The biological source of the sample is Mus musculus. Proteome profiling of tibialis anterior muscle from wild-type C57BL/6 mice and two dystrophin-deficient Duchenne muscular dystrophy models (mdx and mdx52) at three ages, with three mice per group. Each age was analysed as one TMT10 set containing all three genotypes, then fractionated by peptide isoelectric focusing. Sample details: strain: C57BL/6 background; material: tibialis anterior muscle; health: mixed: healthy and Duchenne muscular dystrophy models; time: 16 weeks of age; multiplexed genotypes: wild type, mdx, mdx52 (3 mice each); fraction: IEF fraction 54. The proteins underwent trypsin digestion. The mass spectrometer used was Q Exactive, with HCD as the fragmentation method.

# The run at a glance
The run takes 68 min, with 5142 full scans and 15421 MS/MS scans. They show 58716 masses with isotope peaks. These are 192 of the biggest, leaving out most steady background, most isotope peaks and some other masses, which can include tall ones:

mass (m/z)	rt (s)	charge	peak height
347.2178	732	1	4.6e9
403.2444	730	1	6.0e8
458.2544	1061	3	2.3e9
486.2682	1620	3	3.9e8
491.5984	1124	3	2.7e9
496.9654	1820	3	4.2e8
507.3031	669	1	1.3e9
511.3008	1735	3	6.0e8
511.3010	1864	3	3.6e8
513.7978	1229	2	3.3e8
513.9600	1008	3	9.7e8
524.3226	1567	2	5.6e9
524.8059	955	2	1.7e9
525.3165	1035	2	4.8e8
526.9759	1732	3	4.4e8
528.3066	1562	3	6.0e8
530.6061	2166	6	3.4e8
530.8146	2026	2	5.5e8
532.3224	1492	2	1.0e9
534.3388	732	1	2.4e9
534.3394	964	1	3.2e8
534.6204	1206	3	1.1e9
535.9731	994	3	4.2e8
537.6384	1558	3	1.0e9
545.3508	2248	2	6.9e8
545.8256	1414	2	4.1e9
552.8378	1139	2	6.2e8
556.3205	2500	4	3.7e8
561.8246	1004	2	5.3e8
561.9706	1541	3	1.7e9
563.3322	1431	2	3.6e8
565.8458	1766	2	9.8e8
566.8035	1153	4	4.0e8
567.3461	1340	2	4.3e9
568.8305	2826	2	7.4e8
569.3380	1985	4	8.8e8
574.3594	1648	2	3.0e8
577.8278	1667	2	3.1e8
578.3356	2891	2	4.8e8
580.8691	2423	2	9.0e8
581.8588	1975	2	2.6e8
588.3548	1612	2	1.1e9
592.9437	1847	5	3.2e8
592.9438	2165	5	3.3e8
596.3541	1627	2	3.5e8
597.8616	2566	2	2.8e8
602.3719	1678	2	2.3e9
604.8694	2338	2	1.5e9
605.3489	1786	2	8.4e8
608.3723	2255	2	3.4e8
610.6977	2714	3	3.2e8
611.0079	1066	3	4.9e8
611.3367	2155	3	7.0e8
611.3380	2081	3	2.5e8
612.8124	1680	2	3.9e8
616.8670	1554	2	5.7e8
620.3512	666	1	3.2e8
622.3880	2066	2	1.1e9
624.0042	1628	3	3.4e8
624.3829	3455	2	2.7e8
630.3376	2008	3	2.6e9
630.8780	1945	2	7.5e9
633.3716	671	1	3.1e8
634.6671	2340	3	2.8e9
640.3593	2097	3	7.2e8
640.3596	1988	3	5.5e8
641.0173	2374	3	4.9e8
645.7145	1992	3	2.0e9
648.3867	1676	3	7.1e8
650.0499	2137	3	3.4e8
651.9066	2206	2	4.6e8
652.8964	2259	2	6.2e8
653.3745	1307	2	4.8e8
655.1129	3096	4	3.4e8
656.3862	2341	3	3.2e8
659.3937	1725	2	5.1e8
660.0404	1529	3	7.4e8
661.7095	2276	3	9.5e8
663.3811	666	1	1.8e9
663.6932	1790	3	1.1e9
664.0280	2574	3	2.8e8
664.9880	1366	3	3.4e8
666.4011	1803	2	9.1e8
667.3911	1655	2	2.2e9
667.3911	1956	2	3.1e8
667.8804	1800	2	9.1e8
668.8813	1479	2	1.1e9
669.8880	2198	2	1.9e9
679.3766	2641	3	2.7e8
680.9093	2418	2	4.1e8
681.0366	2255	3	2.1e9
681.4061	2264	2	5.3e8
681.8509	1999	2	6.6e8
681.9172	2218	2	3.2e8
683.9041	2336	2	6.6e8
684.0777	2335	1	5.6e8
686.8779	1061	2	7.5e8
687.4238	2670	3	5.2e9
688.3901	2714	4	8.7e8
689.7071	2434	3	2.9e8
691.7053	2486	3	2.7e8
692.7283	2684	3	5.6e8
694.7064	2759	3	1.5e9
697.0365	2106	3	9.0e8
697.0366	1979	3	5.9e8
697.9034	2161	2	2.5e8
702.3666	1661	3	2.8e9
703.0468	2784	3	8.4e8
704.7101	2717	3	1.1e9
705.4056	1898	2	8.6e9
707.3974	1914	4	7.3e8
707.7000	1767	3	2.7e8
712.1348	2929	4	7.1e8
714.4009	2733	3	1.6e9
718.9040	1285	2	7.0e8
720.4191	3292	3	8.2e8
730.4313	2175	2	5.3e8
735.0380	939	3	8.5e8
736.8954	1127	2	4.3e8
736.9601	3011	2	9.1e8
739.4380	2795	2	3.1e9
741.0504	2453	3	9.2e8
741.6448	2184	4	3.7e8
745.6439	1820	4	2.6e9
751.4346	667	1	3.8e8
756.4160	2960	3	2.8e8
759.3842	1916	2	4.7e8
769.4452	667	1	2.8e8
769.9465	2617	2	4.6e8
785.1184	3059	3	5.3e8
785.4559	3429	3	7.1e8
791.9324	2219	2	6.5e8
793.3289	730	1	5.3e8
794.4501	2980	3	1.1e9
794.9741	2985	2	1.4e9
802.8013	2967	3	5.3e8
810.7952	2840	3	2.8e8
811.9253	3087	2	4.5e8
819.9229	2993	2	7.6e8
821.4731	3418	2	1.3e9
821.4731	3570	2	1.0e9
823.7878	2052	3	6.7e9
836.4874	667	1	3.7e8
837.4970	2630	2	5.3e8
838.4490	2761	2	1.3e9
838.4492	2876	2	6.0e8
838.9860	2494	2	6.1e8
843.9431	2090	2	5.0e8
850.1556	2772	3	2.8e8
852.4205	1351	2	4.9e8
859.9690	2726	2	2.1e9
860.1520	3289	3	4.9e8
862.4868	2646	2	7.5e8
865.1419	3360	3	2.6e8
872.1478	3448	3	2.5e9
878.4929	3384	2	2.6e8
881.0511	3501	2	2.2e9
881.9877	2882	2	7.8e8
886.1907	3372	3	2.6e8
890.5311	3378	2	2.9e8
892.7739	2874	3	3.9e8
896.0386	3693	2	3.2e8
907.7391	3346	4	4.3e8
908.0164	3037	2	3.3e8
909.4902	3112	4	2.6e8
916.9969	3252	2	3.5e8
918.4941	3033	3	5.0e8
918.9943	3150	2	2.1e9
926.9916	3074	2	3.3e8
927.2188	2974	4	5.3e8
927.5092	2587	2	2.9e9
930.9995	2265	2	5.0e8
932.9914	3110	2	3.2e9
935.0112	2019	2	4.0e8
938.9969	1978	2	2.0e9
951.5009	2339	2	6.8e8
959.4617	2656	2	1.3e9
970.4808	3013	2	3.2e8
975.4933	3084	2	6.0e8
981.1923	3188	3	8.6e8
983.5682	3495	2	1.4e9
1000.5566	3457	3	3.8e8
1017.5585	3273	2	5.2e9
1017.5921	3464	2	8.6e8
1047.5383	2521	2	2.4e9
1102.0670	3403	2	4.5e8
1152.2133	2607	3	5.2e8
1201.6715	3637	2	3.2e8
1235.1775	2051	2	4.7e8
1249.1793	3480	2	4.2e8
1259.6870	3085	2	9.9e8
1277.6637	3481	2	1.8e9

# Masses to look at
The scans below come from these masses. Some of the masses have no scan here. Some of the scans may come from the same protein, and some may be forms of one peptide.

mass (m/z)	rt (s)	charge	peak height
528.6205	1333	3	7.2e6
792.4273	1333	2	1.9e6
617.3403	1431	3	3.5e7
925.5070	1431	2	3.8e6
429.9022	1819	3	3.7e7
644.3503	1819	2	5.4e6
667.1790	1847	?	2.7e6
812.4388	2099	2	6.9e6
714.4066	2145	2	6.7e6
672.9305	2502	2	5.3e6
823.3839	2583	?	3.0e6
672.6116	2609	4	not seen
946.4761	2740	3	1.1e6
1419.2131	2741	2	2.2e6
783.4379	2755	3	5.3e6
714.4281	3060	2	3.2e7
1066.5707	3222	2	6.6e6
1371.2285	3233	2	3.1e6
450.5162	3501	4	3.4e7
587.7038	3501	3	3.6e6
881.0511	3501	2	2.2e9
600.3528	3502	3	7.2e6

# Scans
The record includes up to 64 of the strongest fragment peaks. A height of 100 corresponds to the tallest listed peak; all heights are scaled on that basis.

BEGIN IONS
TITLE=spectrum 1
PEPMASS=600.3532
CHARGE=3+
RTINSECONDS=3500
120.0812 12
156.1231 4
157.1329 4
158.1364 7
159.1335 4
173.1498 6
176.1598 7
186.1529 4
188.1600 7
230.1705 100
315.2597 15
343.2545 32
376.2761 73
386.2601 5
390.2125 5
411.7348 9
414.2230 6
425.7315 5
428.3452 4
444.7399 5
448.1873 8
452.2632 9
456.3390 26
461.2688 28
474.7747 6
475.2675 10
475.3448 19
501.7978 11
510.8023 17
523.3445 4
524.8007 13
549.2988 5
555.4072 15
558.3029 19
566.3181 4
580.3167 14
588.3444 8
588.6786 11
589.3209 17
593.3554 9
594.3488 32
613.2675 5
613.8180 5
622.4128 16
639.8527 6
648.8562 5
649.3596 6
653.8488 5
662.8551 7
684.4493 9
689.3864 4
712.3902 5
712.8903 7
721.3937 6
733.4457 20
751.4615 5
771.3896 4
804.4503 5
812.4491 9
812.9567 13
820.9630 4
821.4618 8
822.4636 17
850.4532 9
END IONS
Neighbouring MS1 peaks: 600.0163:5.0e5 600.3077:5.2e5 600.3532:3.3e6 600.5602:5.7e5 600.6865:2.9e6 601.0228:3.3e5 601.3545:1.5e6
Best candidate: [TMT6plex]-LIVEGAVVEFVK[TMT6plex], carrying a calcium ion in place of two protons (+37.947 Da) at an undetermined site (confidence 90%)
From: Titin (Ttn, A2ASS6)
Fragment annotation: immonium F 120.0812 | tag ion 230.1705 | a1 315.2597 | b1 343.2545 | y1 376.2761 | a2 428.3452 | y5 2+ 444.7399 | b2 456.3390 | y2 475.3448 | y8-H2O 2+ 549.2988 | b3 555.4072 | y8 2+ 558.3029 | precursor-H2O 3+ 594.3488 | y9-H2O 2+ 613.8180 | y3 622.4128 | b4 684.4493 | y4-H2O 771.3896

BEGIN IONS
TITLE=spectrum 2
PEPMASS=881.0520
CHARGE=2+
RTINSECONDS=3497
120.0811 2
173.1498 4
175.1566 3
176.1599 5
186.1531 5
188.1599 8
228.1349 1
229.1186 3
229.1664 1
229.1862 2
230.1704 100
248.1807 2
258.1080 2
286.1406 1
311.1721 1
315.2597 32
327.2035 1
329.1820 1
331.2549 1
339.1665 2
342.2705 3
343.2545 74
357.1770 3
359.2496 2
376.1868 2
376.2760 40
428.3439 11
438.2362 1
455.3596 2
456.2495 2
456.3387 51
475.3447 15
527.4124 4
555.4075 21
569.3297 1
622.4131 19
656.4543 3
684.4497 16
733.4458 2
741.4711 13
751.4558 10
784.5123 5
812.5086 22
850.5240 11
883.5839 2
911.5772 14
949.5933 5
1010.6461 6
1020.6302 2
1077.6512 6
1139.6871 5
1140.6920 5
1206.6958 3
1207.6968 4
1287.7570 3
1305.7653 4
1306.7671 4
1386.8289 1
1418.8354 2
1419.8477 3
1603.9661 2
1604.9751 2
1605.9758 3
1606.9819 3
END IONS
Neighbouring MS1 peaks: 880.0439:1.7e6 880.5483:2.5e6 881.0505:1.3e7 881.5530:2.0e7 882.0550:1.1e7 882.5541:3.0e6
Compared with scan 1, the neutral mass is about 37.95 Da lighter. Recurring here: that scan's b1, b2, b3, b4, y1, y2 and y3.
Best candidate: [TMT6plex]-LIVEGAVVEFVK[TMT6plex] (confidence 99%)
From: Titin (Ttn, A2ASS6)
Fragment annotation: immonium F 120.0811 | internal GAV 228.1349 | internal VE 229.1186 | tag ion 230.1704 | internal EGA 258.1080 | internal VEG 286.1406 | a1 315.2597 | internal GAVV 327.2035 | b1 343.2545 | internal VEGA 357.1770 | y1-NH3 359.2496 | internal VEF 376.1868 | y1 376.2760 | a2 428.3439 | b2 456.3387 | y2 475.3447 | a3 527.4124 | b3 555.4075 | y3 622.4131 | a4 656.4543 | b4 684.4497 | y4-H2O 733.4458 | b5 741.4711 | y4 751.4558 | a6 784.5123 | b6 812.5086 | y5 850.5240 | a7 883.5839 | b7 911.5772 | y6 949.5933 | b8 1010.6461 | y7 1020.6302 | y8 1077.6512 | b9 1139.6871 | b9 iso1 1140.6920 | y9 1206.6958 | y9 iso1 1207.6968 | y10-H2O 1287.7570 | y10 1305.7653 | y10 iso1 1306.7671 | y11 1418.8354

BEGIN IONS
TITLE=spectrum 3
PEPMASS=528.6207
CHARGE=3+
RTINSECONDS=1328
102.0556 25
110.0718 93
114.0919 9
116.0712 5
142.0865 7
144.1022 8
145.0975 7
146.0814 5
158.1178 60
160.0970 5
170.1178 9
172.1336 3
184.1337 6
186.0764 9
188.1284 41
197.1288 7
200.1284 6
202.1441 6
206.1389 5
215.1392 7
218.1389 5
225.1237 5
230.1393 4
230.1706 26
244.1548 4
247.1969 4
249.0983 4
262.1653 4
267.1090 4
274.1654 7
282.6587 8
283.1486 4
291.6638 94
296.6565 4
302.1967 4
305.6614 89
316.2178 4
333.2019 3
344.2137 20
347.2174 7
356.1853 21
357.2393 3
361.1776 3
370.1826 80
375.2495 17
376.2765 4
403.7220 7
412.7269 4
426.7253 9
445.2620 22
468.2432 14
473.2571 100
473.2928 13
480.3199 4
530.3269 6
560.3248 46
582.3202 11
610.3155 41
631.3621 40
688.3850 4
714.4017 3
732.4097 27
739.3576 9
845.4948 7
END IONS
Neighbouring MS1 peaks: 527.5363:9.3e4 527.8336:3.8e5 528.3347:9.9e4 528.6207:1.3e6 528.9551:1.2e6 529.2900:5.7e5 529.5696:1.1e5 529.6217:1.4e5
Best candidate: [TMT6plex]-NEHELTASD[Dehydrated]K[TMT6plex] (confidence 90%)
From: Titin (Ttn, A2ASS6)
Fragment annotation: immonium E 102.0556 | immonium H 110.0718 | internal LT-H2O 197.1288 | internal LT 215.1392 | tag ion 230.1706 | internal EH-H2O 249.0983 | internal EH 267.1090 | b3-H2O 2+ 296.6565 | b3 2+ 305.6614 | a1 316.2178 | b1 344.2137 | b4-H2O 2+ 361.1776 | b4 2+ 370.1826 | y1 376.2765 | b5 2+ 426.7253 | a2 445.2620 | b6-H2O 2+ 468.2432 | b2 473.2571 | y2 473.2928 | y3 560.3248 | a3 582.3202 | b3 610.3155 | y4 631.3621 | y5-H2O 714.4017 | y5 732.4097 | b4 739.3576 | y6 845.4948

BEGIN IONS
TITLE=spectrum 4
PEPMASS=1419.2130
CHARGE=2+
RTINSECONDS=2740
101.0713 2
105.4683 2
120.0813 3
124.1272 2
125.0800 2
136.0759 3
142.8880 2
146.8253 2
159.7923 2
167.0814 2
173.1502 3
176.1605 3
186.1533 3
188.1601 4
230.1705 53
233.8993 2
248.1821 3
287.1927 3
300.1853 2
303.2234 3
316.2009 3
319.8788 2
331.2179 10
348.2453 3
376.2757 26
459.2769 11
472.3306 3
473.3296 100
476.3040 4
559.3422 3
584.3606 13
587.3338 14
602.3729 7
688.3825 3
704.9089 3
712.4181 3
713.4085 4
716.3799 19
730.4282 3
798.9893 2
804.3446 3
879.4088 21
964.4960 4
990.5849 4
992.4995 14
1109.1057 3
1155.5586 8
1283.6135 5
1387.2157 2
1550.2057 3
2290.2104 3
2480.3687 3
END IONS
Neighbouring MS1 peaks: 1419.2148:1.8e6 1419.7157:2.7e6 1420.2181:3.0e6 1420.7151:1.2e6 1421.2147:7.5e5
Best candidate: [TMT6plex]-TQQEM[Dioxidation]LYQTQM[Oxidation]STFIQEPK[TMT6plex] (confidence 90%)
From: Titin (Ttn, A2ASS6)
Fragment annotation: immonium Q 101.0713 | immonium F 120.0813 | immonium Y 136.0759 | tag ion 230.1705 | a1 303.2234 | b1 331.2179 | y1 376.2757 | b2 459.2769 | y2 473.3296 | a3 559.3422 | y3-H2O 584.3606 | b3 587.3338 | y3 602.3729 | a4 688.3825 | y4-H2O 712.4181 | y4-NH3 713.4085 | b4 716.3799 | y4 730.4282 | b5 879.4088 | a6 964.4960 | y6 990.5849 | b6 992.4995 | b7 1155.5586 | b8 1283.6135 | precursor-CH4SO 2+ 1387.2157

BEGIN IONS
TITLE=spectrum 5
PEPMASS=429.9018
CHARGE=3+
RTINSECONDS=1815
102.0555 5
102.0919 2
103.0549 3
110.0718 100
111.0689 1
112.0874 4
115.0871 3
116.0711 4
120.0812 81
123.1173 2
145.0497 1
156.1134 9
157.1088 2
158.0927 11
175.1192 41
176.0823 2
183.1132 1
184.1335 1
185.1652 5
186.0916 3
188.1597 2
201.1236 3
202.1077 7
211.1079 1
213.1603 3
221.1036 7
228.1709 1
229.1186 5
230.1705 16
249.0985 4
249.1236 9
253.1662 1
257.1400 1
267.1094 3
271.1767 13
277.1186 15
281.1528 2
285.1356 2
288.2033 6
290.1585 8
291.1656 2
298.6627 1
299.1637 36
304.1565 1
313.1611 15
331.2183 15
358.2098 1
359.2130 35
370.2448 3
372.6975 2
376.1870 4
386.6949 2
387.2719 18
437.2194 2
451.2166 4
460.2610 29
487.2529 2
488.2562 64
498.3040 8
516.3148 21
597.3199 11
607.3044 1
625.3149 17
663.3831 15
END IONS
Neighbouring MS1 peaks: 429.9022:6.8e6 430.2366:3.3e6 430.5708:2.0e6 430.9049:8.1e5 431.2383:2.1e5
Best candidate: [TMT6plex]-EEHFEVLR (confidence 99%)
From: Titin (Ttn, A2ASS6)
Fragment annotation: immonium E 102.0555 | immonium H 110.0718 | immonium R-NH3 112.0874 | immonium F 120.0812 | y1-H2O 157.1088 | y1-NH3 158.0927 | y1 175.1192 | internal VL-CO 185.1652 | internal EV-CO 201.1236 | internal EV-H2O 211.1079 | internal VL 213.1603 | internal EV 229.1186 | tag ion 230.1705 | internal EH-H2O 249.0985 | internal FE-CO 249.1236 | internal HF-CO 257.1400 | internal EH 267.1094 | y2-NH3 271.1767 | internal FE 277.1186 | internal HF 285.1356 | y2 288.2033 | b3-H2O 2+ 304.1565 | b3 2+ 313.1611 | a1 331.2183 | b1 359.2130 | y3-NH3 370.2448 | internal FEV 376.1870 | b4 2+ 386.6949 | y3 387.2719 | b5 2+ 451.2166 | a2 460.2610 | b2 488.2562 | y4-H2O 498.3040 | y4 516.3148 | a3 597.3199 | b3-H2O 607.3044 | b3 625.3149 | y5 663.3831

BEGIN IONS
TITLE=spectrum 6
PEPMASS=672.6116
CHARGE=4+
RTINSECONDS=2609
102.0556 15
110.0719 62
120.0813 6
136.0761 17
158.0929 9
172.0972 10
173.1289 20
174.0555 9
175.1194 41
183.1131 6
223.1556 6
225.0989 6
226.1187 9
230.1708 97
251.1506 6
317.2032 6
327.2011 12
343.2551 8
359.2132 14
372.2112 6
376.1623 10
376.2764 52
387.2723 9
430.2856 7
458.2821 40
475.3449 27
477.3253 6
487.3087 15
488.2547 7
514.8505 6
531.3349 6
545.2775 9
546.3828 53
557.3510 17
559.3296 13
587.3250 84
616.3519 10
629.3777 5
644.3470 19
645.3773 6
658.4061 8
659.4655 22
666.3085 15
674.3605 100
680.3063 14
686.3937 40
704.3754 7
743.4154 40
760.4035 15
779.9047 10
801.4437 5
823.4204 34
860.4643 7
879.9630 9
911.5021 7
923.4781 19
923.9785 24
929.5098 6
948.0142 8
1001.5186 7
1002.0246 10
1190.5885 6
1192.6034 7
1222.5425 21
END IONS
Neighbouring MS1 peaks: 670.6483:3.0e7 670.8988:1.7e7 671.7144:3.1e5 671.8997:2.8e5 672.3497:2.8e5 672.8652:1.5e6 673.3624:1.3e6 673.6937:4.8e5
Best candidate: [TMT6plex]-K[Succinyl]EVGVSISGSTVREEHFEVLR (confidence 90%)
From: Titin (Ttn, A2ASS6)
Fragment annotation: immonium E 102.0556 | immonium H 110.0719 | immonium F 120.0813 | y1-NH3 158.0929 | y1 175.1194 | tag ion 230.1708 | b4 2+ 372.2112 | y3 387.2723 | a1 430.2856 | b1 458.2821 | a2 559.3296 | b2 587.3250 | y5-H2O 645.3773 | b3 686.3937 | b4 743.4154 | y13 2+ 779.9047 | y14 2+ 823.4204 | b6-H2O 911.5021 | y16 2+ 923.4781 | y16 2+ iso1 923.9785 | b6 929.5098 | y18 2+ 1001.5186 | y18 2+ iso1 1002.0246

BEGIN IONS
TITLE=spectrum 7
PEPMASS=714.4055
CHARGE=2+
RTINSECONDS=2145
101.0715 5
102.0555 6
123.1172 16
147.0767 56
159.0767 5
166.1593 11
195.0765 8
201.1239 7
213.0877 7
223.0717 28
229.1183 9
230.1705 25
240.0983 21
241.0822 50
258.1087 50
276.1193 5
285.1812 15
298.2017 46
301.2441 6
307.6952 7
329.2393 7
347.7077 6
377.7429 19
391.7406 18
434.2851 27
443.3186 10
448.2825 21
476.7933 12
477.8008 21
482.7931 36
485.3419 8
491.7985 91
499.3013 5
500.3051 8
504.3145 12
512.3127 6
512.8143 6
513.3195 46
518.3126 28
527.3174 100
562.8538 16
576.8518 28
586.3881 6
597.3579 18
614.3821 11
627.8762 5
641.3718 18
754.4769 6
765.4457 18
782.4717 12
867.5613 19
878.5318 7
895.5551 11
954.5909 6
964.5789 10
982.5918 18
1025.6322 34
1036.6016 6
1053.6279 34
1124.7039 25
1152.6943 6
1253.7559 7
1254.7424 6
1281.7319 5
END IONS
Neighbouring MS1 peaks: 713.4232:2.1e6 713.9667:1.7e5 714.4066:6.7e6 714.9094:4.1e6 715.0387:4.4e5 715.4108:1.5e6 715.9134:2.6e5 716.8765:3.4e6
Best candidate: [TMT6plex]-VREPAISAVEQ (confidence 99%)
From: Titin (Ttn, A2ASS6)
Fragment annotation: immonium Q 101.0715 | immonium E 102.0555 | y1 147.0767 | internal SA 159.0767 | internal IS 201.1239 | internal VE 229.1183 | tag ion 230.1705 | y2-H2O 258.1087 | y2 276.1193 | a1 301.2441 | b1 329.2393 | b5 2+ 391.7406 | b6 2+ 448.2825 | b7-H2O 2+ 482.7931 | b2 485.3419 | b7 2+ 491.7985 | b8-H2O 2+ 518.3126 | b8 2+ 527.3174 | b9 2+ 576.8518 | a3 586.3881 | b3-NH3 597.3579 | b3 614.3821 | b10 2+ 641.3718 | a5 754.4769 | b5-NH3 765.4457 | b5 782.4717 | a6 867.5613 | b6-NH3 878.5318 | b6 895.5551 | a7 954.5909 | b7-H2O 964.5789 | b7 982.5918 | a8 1025.6322 | b8-NH3 1036.6016 | b8 1053.6279 | a9 1124.7039 | b9 1152.6943 | b10 1281.7319

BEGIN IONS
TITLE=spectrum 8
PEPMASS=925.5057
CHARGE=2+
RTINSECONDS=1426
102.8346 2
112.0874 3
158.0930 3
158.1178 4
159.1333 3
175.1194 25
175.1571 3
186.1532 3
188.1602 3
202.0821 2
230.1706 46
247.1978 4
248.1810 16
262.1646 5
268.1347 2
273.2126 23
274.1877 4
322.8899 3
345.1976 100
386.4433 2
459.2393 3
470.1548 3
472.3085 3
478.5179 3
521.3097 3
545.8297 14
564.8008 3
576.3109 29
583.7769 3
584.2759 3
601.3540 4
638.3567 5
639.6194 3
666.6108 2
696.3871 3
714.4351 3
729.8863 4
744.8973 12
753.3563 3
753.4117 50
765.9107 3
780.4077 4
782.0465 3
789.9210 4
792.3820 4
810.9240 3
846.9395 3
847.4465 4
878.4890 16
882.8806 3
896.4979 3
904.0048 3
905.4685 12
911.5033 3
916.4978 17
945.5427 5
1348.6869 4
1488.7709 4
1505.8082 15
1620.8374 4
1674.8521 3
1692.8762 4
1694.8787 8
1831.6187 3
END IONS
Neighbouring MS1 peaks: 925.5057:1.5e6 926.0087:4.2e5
Best candidate: [TMT6plex]-N[Deamidated]NK[TMT6plex]ELSESNTVR (confidence 99%)
From: Titin (Ttn, A2ASS6)
Fragment annotation: immonium R-NH3 112.0874 | y1-NH3 158.0930 | y1 175.1194 | internal SN 202.0821 | tag ion 230.1706 | y2 274.1877 | b1 345.1976 | b2 459.2393 | internal NK[TMT6plex] 472.3085 | y5 576.3109 | internal NK[TMT6plex]E 601.3540 | y10 2+ 696.3871 | internal NK[TMT6plex]EL 714.4351 | y11-NH3 2+ 744.8973 | y11 2+ 753.4117 | b10-NH3 2+ 780.4077 | y7 792.3820 | y8 905.4685 | precursor-H2O 2+ 916.4978 | b4 945.5427 | y11 1505.8082

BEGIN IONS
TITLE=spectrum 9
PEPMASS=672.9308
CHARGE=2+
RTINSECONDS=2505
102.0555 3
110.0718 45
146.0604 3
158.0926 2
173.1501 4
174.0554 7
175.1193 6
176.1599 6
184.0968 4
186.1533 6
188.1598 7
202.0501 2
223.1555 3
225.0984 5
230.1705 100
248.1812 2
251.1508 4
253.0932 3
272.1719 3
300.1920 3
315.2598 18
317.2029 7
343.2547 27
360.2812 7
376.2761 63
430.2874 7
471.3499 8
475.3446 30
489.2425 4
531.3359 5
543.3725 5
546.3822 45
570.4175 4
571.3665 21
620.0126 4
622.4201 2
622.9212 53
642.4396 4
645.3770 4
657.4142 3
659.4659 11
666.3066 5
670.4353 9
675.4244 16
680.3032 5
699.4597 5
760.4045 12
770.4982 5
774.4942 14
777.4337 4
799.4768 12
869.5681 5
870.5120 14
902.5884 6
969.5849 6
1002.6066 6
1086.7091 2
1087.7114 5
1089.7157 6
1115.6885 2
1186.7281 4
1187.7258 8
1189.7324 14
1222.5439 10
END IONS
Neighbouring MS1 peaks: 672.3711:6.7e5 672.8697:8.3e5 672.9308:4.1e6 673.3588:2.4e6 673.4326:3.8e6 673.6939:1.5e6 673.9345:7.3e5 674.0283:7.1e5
Best candidate: [TMT6plex]-LK[Succinyl]VEAVK[TMT6plex] (confidence 90%)
From: Titin (Ttn, A2ASS6)
Fragment annotation: immonium E 102.0555 | tag ion 230.1705 | a1 315.2598 | b1 343.2547 | y1 376.2761 | y2 475.3446 | a2 543.3725 | y3 546.3822 | b2 571.3665 | a3 642.4396 | y4-H2O 657.4142 | b3 670.4353 | y4 675.4244 | y5 774.4942 | b4 799.4768 | b5 870.5120 | b6 969.5849 | y6 1002.6066

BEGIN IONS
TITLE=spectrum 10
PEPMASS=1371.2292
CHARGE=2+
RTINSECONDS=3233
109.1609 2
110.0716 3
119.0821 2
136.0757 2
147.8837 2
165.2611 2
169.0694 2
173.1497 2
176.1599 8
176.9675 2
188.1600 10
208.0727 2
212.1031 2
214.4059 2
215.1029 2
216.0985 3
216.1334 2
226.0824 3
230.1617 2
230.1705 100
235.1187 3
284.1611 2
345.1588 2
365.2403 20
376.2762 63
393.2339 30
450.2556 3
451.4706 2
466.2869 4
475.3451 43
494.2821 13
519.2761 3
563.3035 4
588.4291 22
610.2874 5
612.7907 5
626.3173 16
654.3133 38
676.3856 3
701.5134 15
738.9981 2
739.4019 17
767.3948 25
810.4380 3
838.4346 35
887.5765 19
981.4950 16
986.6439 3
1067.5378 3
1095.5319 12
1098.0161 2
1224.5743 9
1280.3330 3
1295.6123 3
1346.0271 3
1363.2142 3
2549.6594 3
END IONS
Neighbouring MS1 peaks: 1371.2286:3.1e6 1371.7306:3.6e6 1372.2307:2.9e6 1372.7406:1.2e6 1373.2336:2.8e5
Best candidate: [TMT6plex]-YTC[Carbamidomethyl]LAE[Methyl]NEAGSQTSVGELIVK[TMT6plex] (confidence 90%)
From: Titin (Ttn, A2ASS6)
Fragment annotation: immonium Y 136.0757 | internal AE[Methyl] 215.1029 | internal SQ 216.0985 | tag ion 230.1705 | internal C[Carbamidomethyl]LA 345.1588 | a1 365.2403 | y1 376.2762 | b1 393.2339 | a2 466.2869 | y2 475.3451 | b2 494.2821 | y3 588.4291 | a3 626.3173 | b3 654.3133 | y4 701.5134 | a4 739.4019 | b4 767.3948 | a5 810.4380 | b5 838.4346 | y6 887.5765 | b6 981.4950 | y7 986.6439 | a7 1067.5378 | b7 1095.5319 | b8 1224.5743 | b9 1295.6123

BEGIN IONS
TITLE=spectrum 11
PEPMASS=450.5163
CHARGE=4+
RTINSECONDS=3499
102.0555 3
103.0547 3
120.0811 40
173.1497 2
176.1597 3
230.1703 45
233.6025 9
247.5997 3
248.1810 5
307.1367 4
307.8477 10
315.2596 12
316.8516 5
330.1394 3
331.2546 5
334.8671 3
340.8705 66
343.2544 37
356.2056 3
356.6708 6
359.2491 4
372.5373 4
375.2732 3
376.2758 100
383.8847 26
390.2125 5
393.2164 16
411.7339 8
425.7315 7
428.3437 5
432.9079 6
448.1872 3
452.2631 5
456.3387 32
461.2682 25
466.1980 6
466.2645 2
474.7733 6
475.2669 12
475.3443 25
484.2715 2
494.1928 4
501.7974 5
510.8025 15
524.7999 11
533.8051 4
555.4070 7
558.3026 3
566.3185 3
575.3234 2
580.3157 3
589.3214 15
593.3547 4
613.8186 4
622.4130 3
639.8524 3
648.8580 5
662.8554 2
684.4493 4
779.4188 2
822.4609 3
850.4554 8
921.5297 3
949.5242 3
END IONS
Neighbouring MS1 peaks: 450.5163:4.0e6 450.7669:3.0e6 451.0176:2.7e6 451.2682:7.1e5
Best candidate: unidentified

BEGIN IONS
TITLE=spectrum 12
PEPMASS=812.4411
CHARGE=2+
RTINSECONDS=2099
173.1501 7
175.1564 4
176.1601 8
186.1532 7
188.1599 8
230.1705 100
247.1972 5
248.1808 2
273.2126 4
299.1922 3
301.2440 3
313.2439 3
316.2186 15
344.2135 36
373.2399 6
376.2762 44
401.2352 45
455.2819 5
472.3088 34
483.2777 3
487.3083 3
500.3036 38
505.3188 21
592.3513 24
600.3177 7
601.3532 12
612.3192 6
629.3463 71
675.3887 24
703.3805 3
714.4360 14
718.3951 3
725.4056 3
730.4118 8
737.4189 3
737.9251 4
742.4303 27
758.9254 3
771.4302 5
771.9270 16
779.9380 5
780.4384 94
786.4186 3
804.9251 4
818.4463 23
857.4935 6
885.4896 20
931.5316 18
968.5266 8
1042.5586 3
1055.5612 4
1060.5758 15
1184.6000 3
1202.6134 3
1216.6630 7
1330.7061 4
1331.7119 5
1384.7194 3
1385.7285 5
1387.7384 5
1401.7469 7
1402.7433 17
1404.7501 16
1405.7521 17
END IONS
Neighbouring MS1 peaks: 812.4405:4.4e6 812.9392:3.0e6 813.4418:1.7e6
Best candidate: [TMT6plex]-NGVEIE[Methyl]M[Oxidation]SEK[TMT6plex] (confidence 90%)
From: Titin (Ttn, A2ASS6)
Fragment annotation: tag ion 230.1705 | a1 316.2186 | b1 344.2135 | a2 373.2399 | y1 376.2762 | b2 401.2352 | a3 472.3088 | b3-NH3 483.2777 | y2-H2O 487.3083 | b3 500.3036 | y2 505.3188 | y3 592.3513 | a4 601.3532 | y8 2+ 612.3192 | b4 629.3463 | y4-CH4SO 675.3887 | a5 714.4360 | b5-NH3 725.4056 | b5 742.4303 | precursor-CH4SO 2+ 780.4384 | y5-CH4SO 818.4463 | a6 857.4935 | b6 885.4896 | y6-CH4SO 931.5316 | b7-CH4SO 968.5266 | b8-CH4SO 1055.5612 | y7-CH4SO 1060.5758 | b9-CH4SO 1184.6000 | y9-CH4SO 1216.6630

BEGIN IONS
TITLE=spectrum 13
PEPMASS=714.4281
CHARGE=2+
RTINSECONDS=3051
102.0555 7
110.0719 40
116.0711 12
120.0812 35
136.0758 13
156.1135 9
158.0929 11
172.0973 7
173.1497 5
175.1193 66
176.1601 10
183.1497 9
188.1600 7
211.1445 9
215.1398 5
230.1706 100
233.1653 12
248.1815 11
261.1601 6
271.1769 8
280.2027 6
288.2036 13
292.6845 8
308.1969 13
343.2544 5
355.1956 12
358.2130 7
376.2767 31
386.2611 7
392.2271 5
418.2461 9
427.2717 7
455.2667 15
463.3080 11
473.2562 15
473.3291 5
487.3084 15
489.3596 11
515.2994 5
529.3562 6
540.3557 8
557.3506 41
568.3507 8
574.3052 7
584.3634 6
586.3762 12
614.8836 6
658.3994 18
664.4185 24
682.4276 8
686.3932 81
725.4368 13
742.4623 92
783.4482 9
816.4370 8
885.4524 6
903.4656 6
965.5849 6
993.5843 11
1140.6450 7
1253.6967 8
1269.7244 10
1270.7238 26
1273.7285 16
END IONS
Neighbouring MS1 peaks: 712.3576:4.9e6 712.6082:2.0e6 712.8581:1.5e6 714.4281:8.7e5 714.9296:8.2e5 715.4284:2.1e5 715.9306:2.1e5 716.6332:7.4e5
Best candidate: [TMT6plex]-VK[Succinyl]EPPIFIR (confidence 90%)
From: Titin (Ttn, A2ASS6)
Fragment annotation: immonium E 102.0555 | immonium F 120.0812 | y1-NH3 158.0929 | y1 175.1193 | internal PI-CO 183.1497 | internal PI 211.1445 | tag ion 230.1706 | internal IF-CO 233.1653 | internal IF 261.1601 | y2-NH3 271.1769 | y2 288.2036 | internal PPI 308.1969 | internal PIF 358.2130 | b4 2+ 392.2271 | y3-NH3 418.2461 | internal PPIF 455.2667 | a2 529.3562 | b2 557.3506 | internal PPIFI 568.3507 | a3 658.3994 | b3 686.3932 | y6-NH3 725.4368 | y6 742.4623 | b4 783.4482 | a6 965.5849 | b6 993.5843 | b7 1140.6450

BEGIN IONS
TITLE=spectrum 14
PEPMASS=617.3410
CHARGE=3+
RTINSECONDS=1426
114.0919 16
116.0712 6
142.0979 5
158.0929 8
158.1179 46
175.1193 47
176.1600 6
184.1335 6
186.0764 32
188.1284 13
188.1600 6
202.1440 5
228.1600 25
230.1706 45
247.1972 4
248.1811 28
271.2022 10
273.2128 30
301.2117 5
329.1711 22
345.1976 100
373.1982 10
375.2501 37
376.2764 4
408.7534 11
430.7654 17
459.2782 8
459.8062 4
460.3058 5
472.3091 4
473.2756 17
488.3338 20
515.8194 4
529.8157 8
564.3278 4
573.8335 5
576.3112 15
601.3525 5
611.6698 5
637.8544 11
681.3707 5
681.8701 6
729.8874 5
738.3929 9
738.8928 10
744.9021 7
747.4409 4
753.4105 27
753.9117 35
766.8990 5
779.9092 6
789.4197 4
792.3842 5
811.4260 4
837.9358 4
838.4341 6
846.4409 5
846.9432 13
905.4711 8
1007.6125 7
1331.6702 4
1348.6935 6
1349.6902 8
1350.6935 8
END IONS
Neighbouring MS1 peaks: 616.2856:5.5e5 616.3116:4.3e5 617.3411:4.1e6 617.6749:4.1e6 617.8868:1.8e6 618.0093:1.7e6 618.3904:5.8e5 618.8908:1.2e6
Same neutral mass as scan 8, in a different charge state and at about the same time. The peaks in common include that scan's b1, y1, y5, y7, y8 and y11 2+.
Best candidate: [TMT6plex]-N[Deamidated]NK[TMT6plex]ELSESNTVR (confidence 99%)
From: Titin (Ttn, A2ASS6)
Fragment annotation: y1-NH3 158.0929 | y1 175.1193 | tag ion 230.1706 | b1 345.1976 | b3 2+ 408.7534 | b4 2+ 473.2756 | b5 2+ 529.8157 | b6-H2O 2+ 564.3278 | y5 576.3112 | internal NK[TMT6plex]E 601.3525 | precursor-NH3 3+ 611.6698 | b7 2+ 637.8544 | b8 2+ 681.3707 | b8 2+ iso1 681.8701 | b9 2+ 738.3929 | b9 2+ iso1 738.8928 | y11-NH3 2+ 744.9021 | y11 2+ 753.4105 | y11 2+ iso1 753.9117 | b10-H2O 2+ 779.9092 | y7 792.3842 | y8 905.4711

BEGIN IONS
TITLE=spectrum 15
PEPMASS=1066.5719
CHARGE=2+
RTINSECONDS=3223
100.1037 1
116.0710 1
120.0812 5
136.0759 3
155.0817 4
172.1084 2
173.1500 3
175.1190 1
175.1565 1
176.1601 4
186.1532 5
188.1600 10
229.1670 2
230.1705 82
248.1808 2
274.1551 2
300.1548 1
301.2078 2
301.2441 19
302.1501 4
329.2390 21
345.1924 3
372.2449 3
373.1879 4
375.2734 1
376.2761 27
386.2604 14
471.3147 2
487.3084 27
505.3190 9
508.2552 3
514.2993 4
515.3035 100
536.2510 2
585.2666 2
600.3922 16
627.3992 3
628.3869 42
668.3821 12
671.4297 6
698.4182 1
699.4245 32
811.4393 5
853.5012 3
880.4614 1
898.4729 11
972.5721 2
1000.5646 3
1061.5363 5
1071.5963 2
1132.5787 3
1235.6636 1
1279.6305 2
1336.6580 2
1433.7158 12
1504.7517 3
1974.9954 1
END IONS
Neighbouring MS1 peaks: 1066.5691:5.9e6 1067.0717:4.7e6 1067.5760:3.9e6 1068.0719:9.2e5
Best candidate: [TMT6plex]-VGEIAPGFAYSE[Methyl]YEK[TMT6plex] (confidence 90%)
From: Titin (Ttn, A2ASS6)
Fragment annotation: immonium F 120.0812 | immonium Y 136.0759 | internal PG 155.0817 | tag ion 230.1705 | internal GEI 300.1548 | a1 301.2441 | internal PGF 302.1501 | b1 329.2390 | internal APGF 373.1879 | y1 376.2761 | b2 386.2604 | a3 487.3084 | y2 505.3190 | b3 515.3035 | internal PGFAY 536.2510 | a4 600.3922 | b4 628.3869 | y3 668.3821 | a5 671.4297 | b5 699.4245 | y4 811.4393 | b7 853.5012 | y5-H2O 880.4614 | y5 898.4729 | a8 972.5721 | b8 1000.5646 | y6 1061.5363 | b9 1071.5963 | y7 1132.5787 | y8 1279.6305 | y9 1336.6580 | y10 1433.7158 | y11 1504.7517

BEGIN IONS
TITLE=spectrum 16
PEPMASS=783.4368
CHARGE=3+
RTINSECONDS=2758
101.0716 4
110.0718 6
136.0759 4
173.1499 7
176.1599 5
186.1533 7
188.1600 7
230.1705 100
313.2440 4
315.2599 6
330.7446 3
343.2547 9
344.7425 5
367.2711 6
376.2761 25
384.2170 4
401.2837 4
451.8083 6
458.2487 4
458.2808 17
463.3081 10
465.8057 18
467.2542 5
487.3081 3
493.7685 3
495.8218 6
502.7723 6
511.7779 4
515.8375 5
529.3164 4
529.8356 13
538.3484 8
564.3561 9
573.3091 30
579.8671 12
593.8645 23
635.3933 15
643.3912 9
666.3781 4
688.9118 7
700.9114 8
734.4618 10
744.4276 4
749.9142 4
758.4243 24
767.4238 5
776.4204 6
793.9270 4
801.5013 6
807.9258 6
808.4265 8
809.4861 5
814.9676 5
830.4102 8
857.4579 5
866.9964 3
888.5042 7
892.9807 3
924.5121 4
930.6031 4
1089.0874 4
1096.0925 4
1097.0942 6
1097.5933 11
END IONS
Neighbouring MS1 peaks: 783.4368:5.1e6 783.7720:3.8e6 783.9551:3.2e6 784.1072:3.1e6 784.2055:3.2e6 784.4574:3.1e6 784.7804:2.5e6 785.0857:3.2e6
Best candidate: [TMT6plex]-LDDAGEYTYK[TMT6plex]VATSK[TMT6plex] (confidence 99%)
From: Titin (Ttn, A2ASS6)
Fragment annotation: immonium Y 136.0759 | tag ion 230.1705 | a1 315.2599 | b1 343.2547 | y1 376.2761 | b2 458.2808 | y2 463.3081 | y3 564.3561 | b3 573.3091 | y4 635.3933 | y5 734.4618 | b10 2+ 807.9258 | b10 2+ iso1 808.4265 | b6 830.4102 | b11 2+ 857.4579 | y12 2+ 888.5042 | b12 2+ 892.9807

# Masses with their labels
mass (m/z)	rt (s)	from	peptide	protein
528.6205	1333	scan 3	[TMT6plex]-NEHELTASD[Dehydrated]K[TMT6plex]	Ttn
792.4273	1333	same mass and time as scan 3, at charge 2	[TMT6plex]-NEHELTASD[Dehydrated]K[TMT6plex]	Ttn
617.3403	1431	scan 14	[TMT6plex]-N[Deamidated]NK[TMT6plex]ELSESNTVR	Ttn
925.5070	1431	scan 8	[TMT6plex]-N[Deamidated]NK[TMT6plex]ELSESNTVR	Ttn
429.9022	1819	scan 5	[TMT6plex]-EEHFEVLR	Ttn
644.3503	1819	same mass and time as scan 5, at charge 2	[TMT6plex]-EEHFEVLR	Ttn
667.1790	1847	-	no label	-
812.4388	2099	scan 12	[TMT6plex]-NGVEIE[Methyl]M[Oxidation]SEK[TMT6plex]	Ttn
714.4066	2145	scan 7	[TMT6plex]-VREPAISAVEQ	Ttn
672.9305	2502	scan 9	[TMT6plex]-LK[Succinyl]VEAVK[TMT6plex]	Ttn
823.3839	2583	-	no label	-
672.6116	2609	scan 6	[TMT6plex]-K[Succinyl]EVGVSISGSTVREEHFEVLR	Ttn
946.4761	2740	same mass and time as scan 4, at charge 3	[TMT6plex]-TQQEM[Dioxidation]LYQTQM[Oxidation]STFIQEPK[TMT6plex]	Ttn
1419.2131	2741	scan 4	[TMT6plex]-TQQEM[Dioxidation]LYQTQM[Oxidation]STFIQEPK[TMT6plex]	Ttn
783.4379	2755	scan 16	[TMT6plex]-LDDAGEYTYK[TMT6plex]VATSK[TMT6plex]	Ttn
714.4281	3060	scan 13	[TMT6plex]-VK[Succinyl]EPPIFIR	Ttn
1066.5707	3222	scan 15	[TMT6plex]-VGEIAPGFAYSE[Methyl]YEK[TMT6plex]	Ttn
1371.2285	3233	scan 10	[TMT6plex]-YTC[Carbamidomethyl]LAE[Methyl]NEAGSQTSVGELIVK[TMT6plex]	Ttn
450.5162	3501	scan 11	no label	-
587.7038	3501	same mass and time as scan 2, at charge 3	[TMT6plex]-LIVEGAVVEFVK[TMT6plex]	Ttn
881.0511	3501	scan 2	[TMT6plex]-LIVEGAVVEFVK[TMT6plex]	Ttn
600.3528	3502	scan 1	[TMT6plex]-LIVEGAVVEFVK[TMT6plex] and a calcium ion in place of two protons (+37.947 Da), position not fixed by the fragments	Ttn

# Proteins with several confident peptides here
- Scans 1, 2, 3, 4, 5, 6, 7, 8, 9, 10, 12, 13, 14, 15 and 16: 13 peptides of Titin (Ttn, A2ASS6). These scans cover residues 437-447, 903-923, 1185-1218, 2266-2277, 2689-2703, 2708-2714, 2923-2932, 4662-4673, 4882-4902, 5839-5847 and 6348-6357 of its 35213 residues.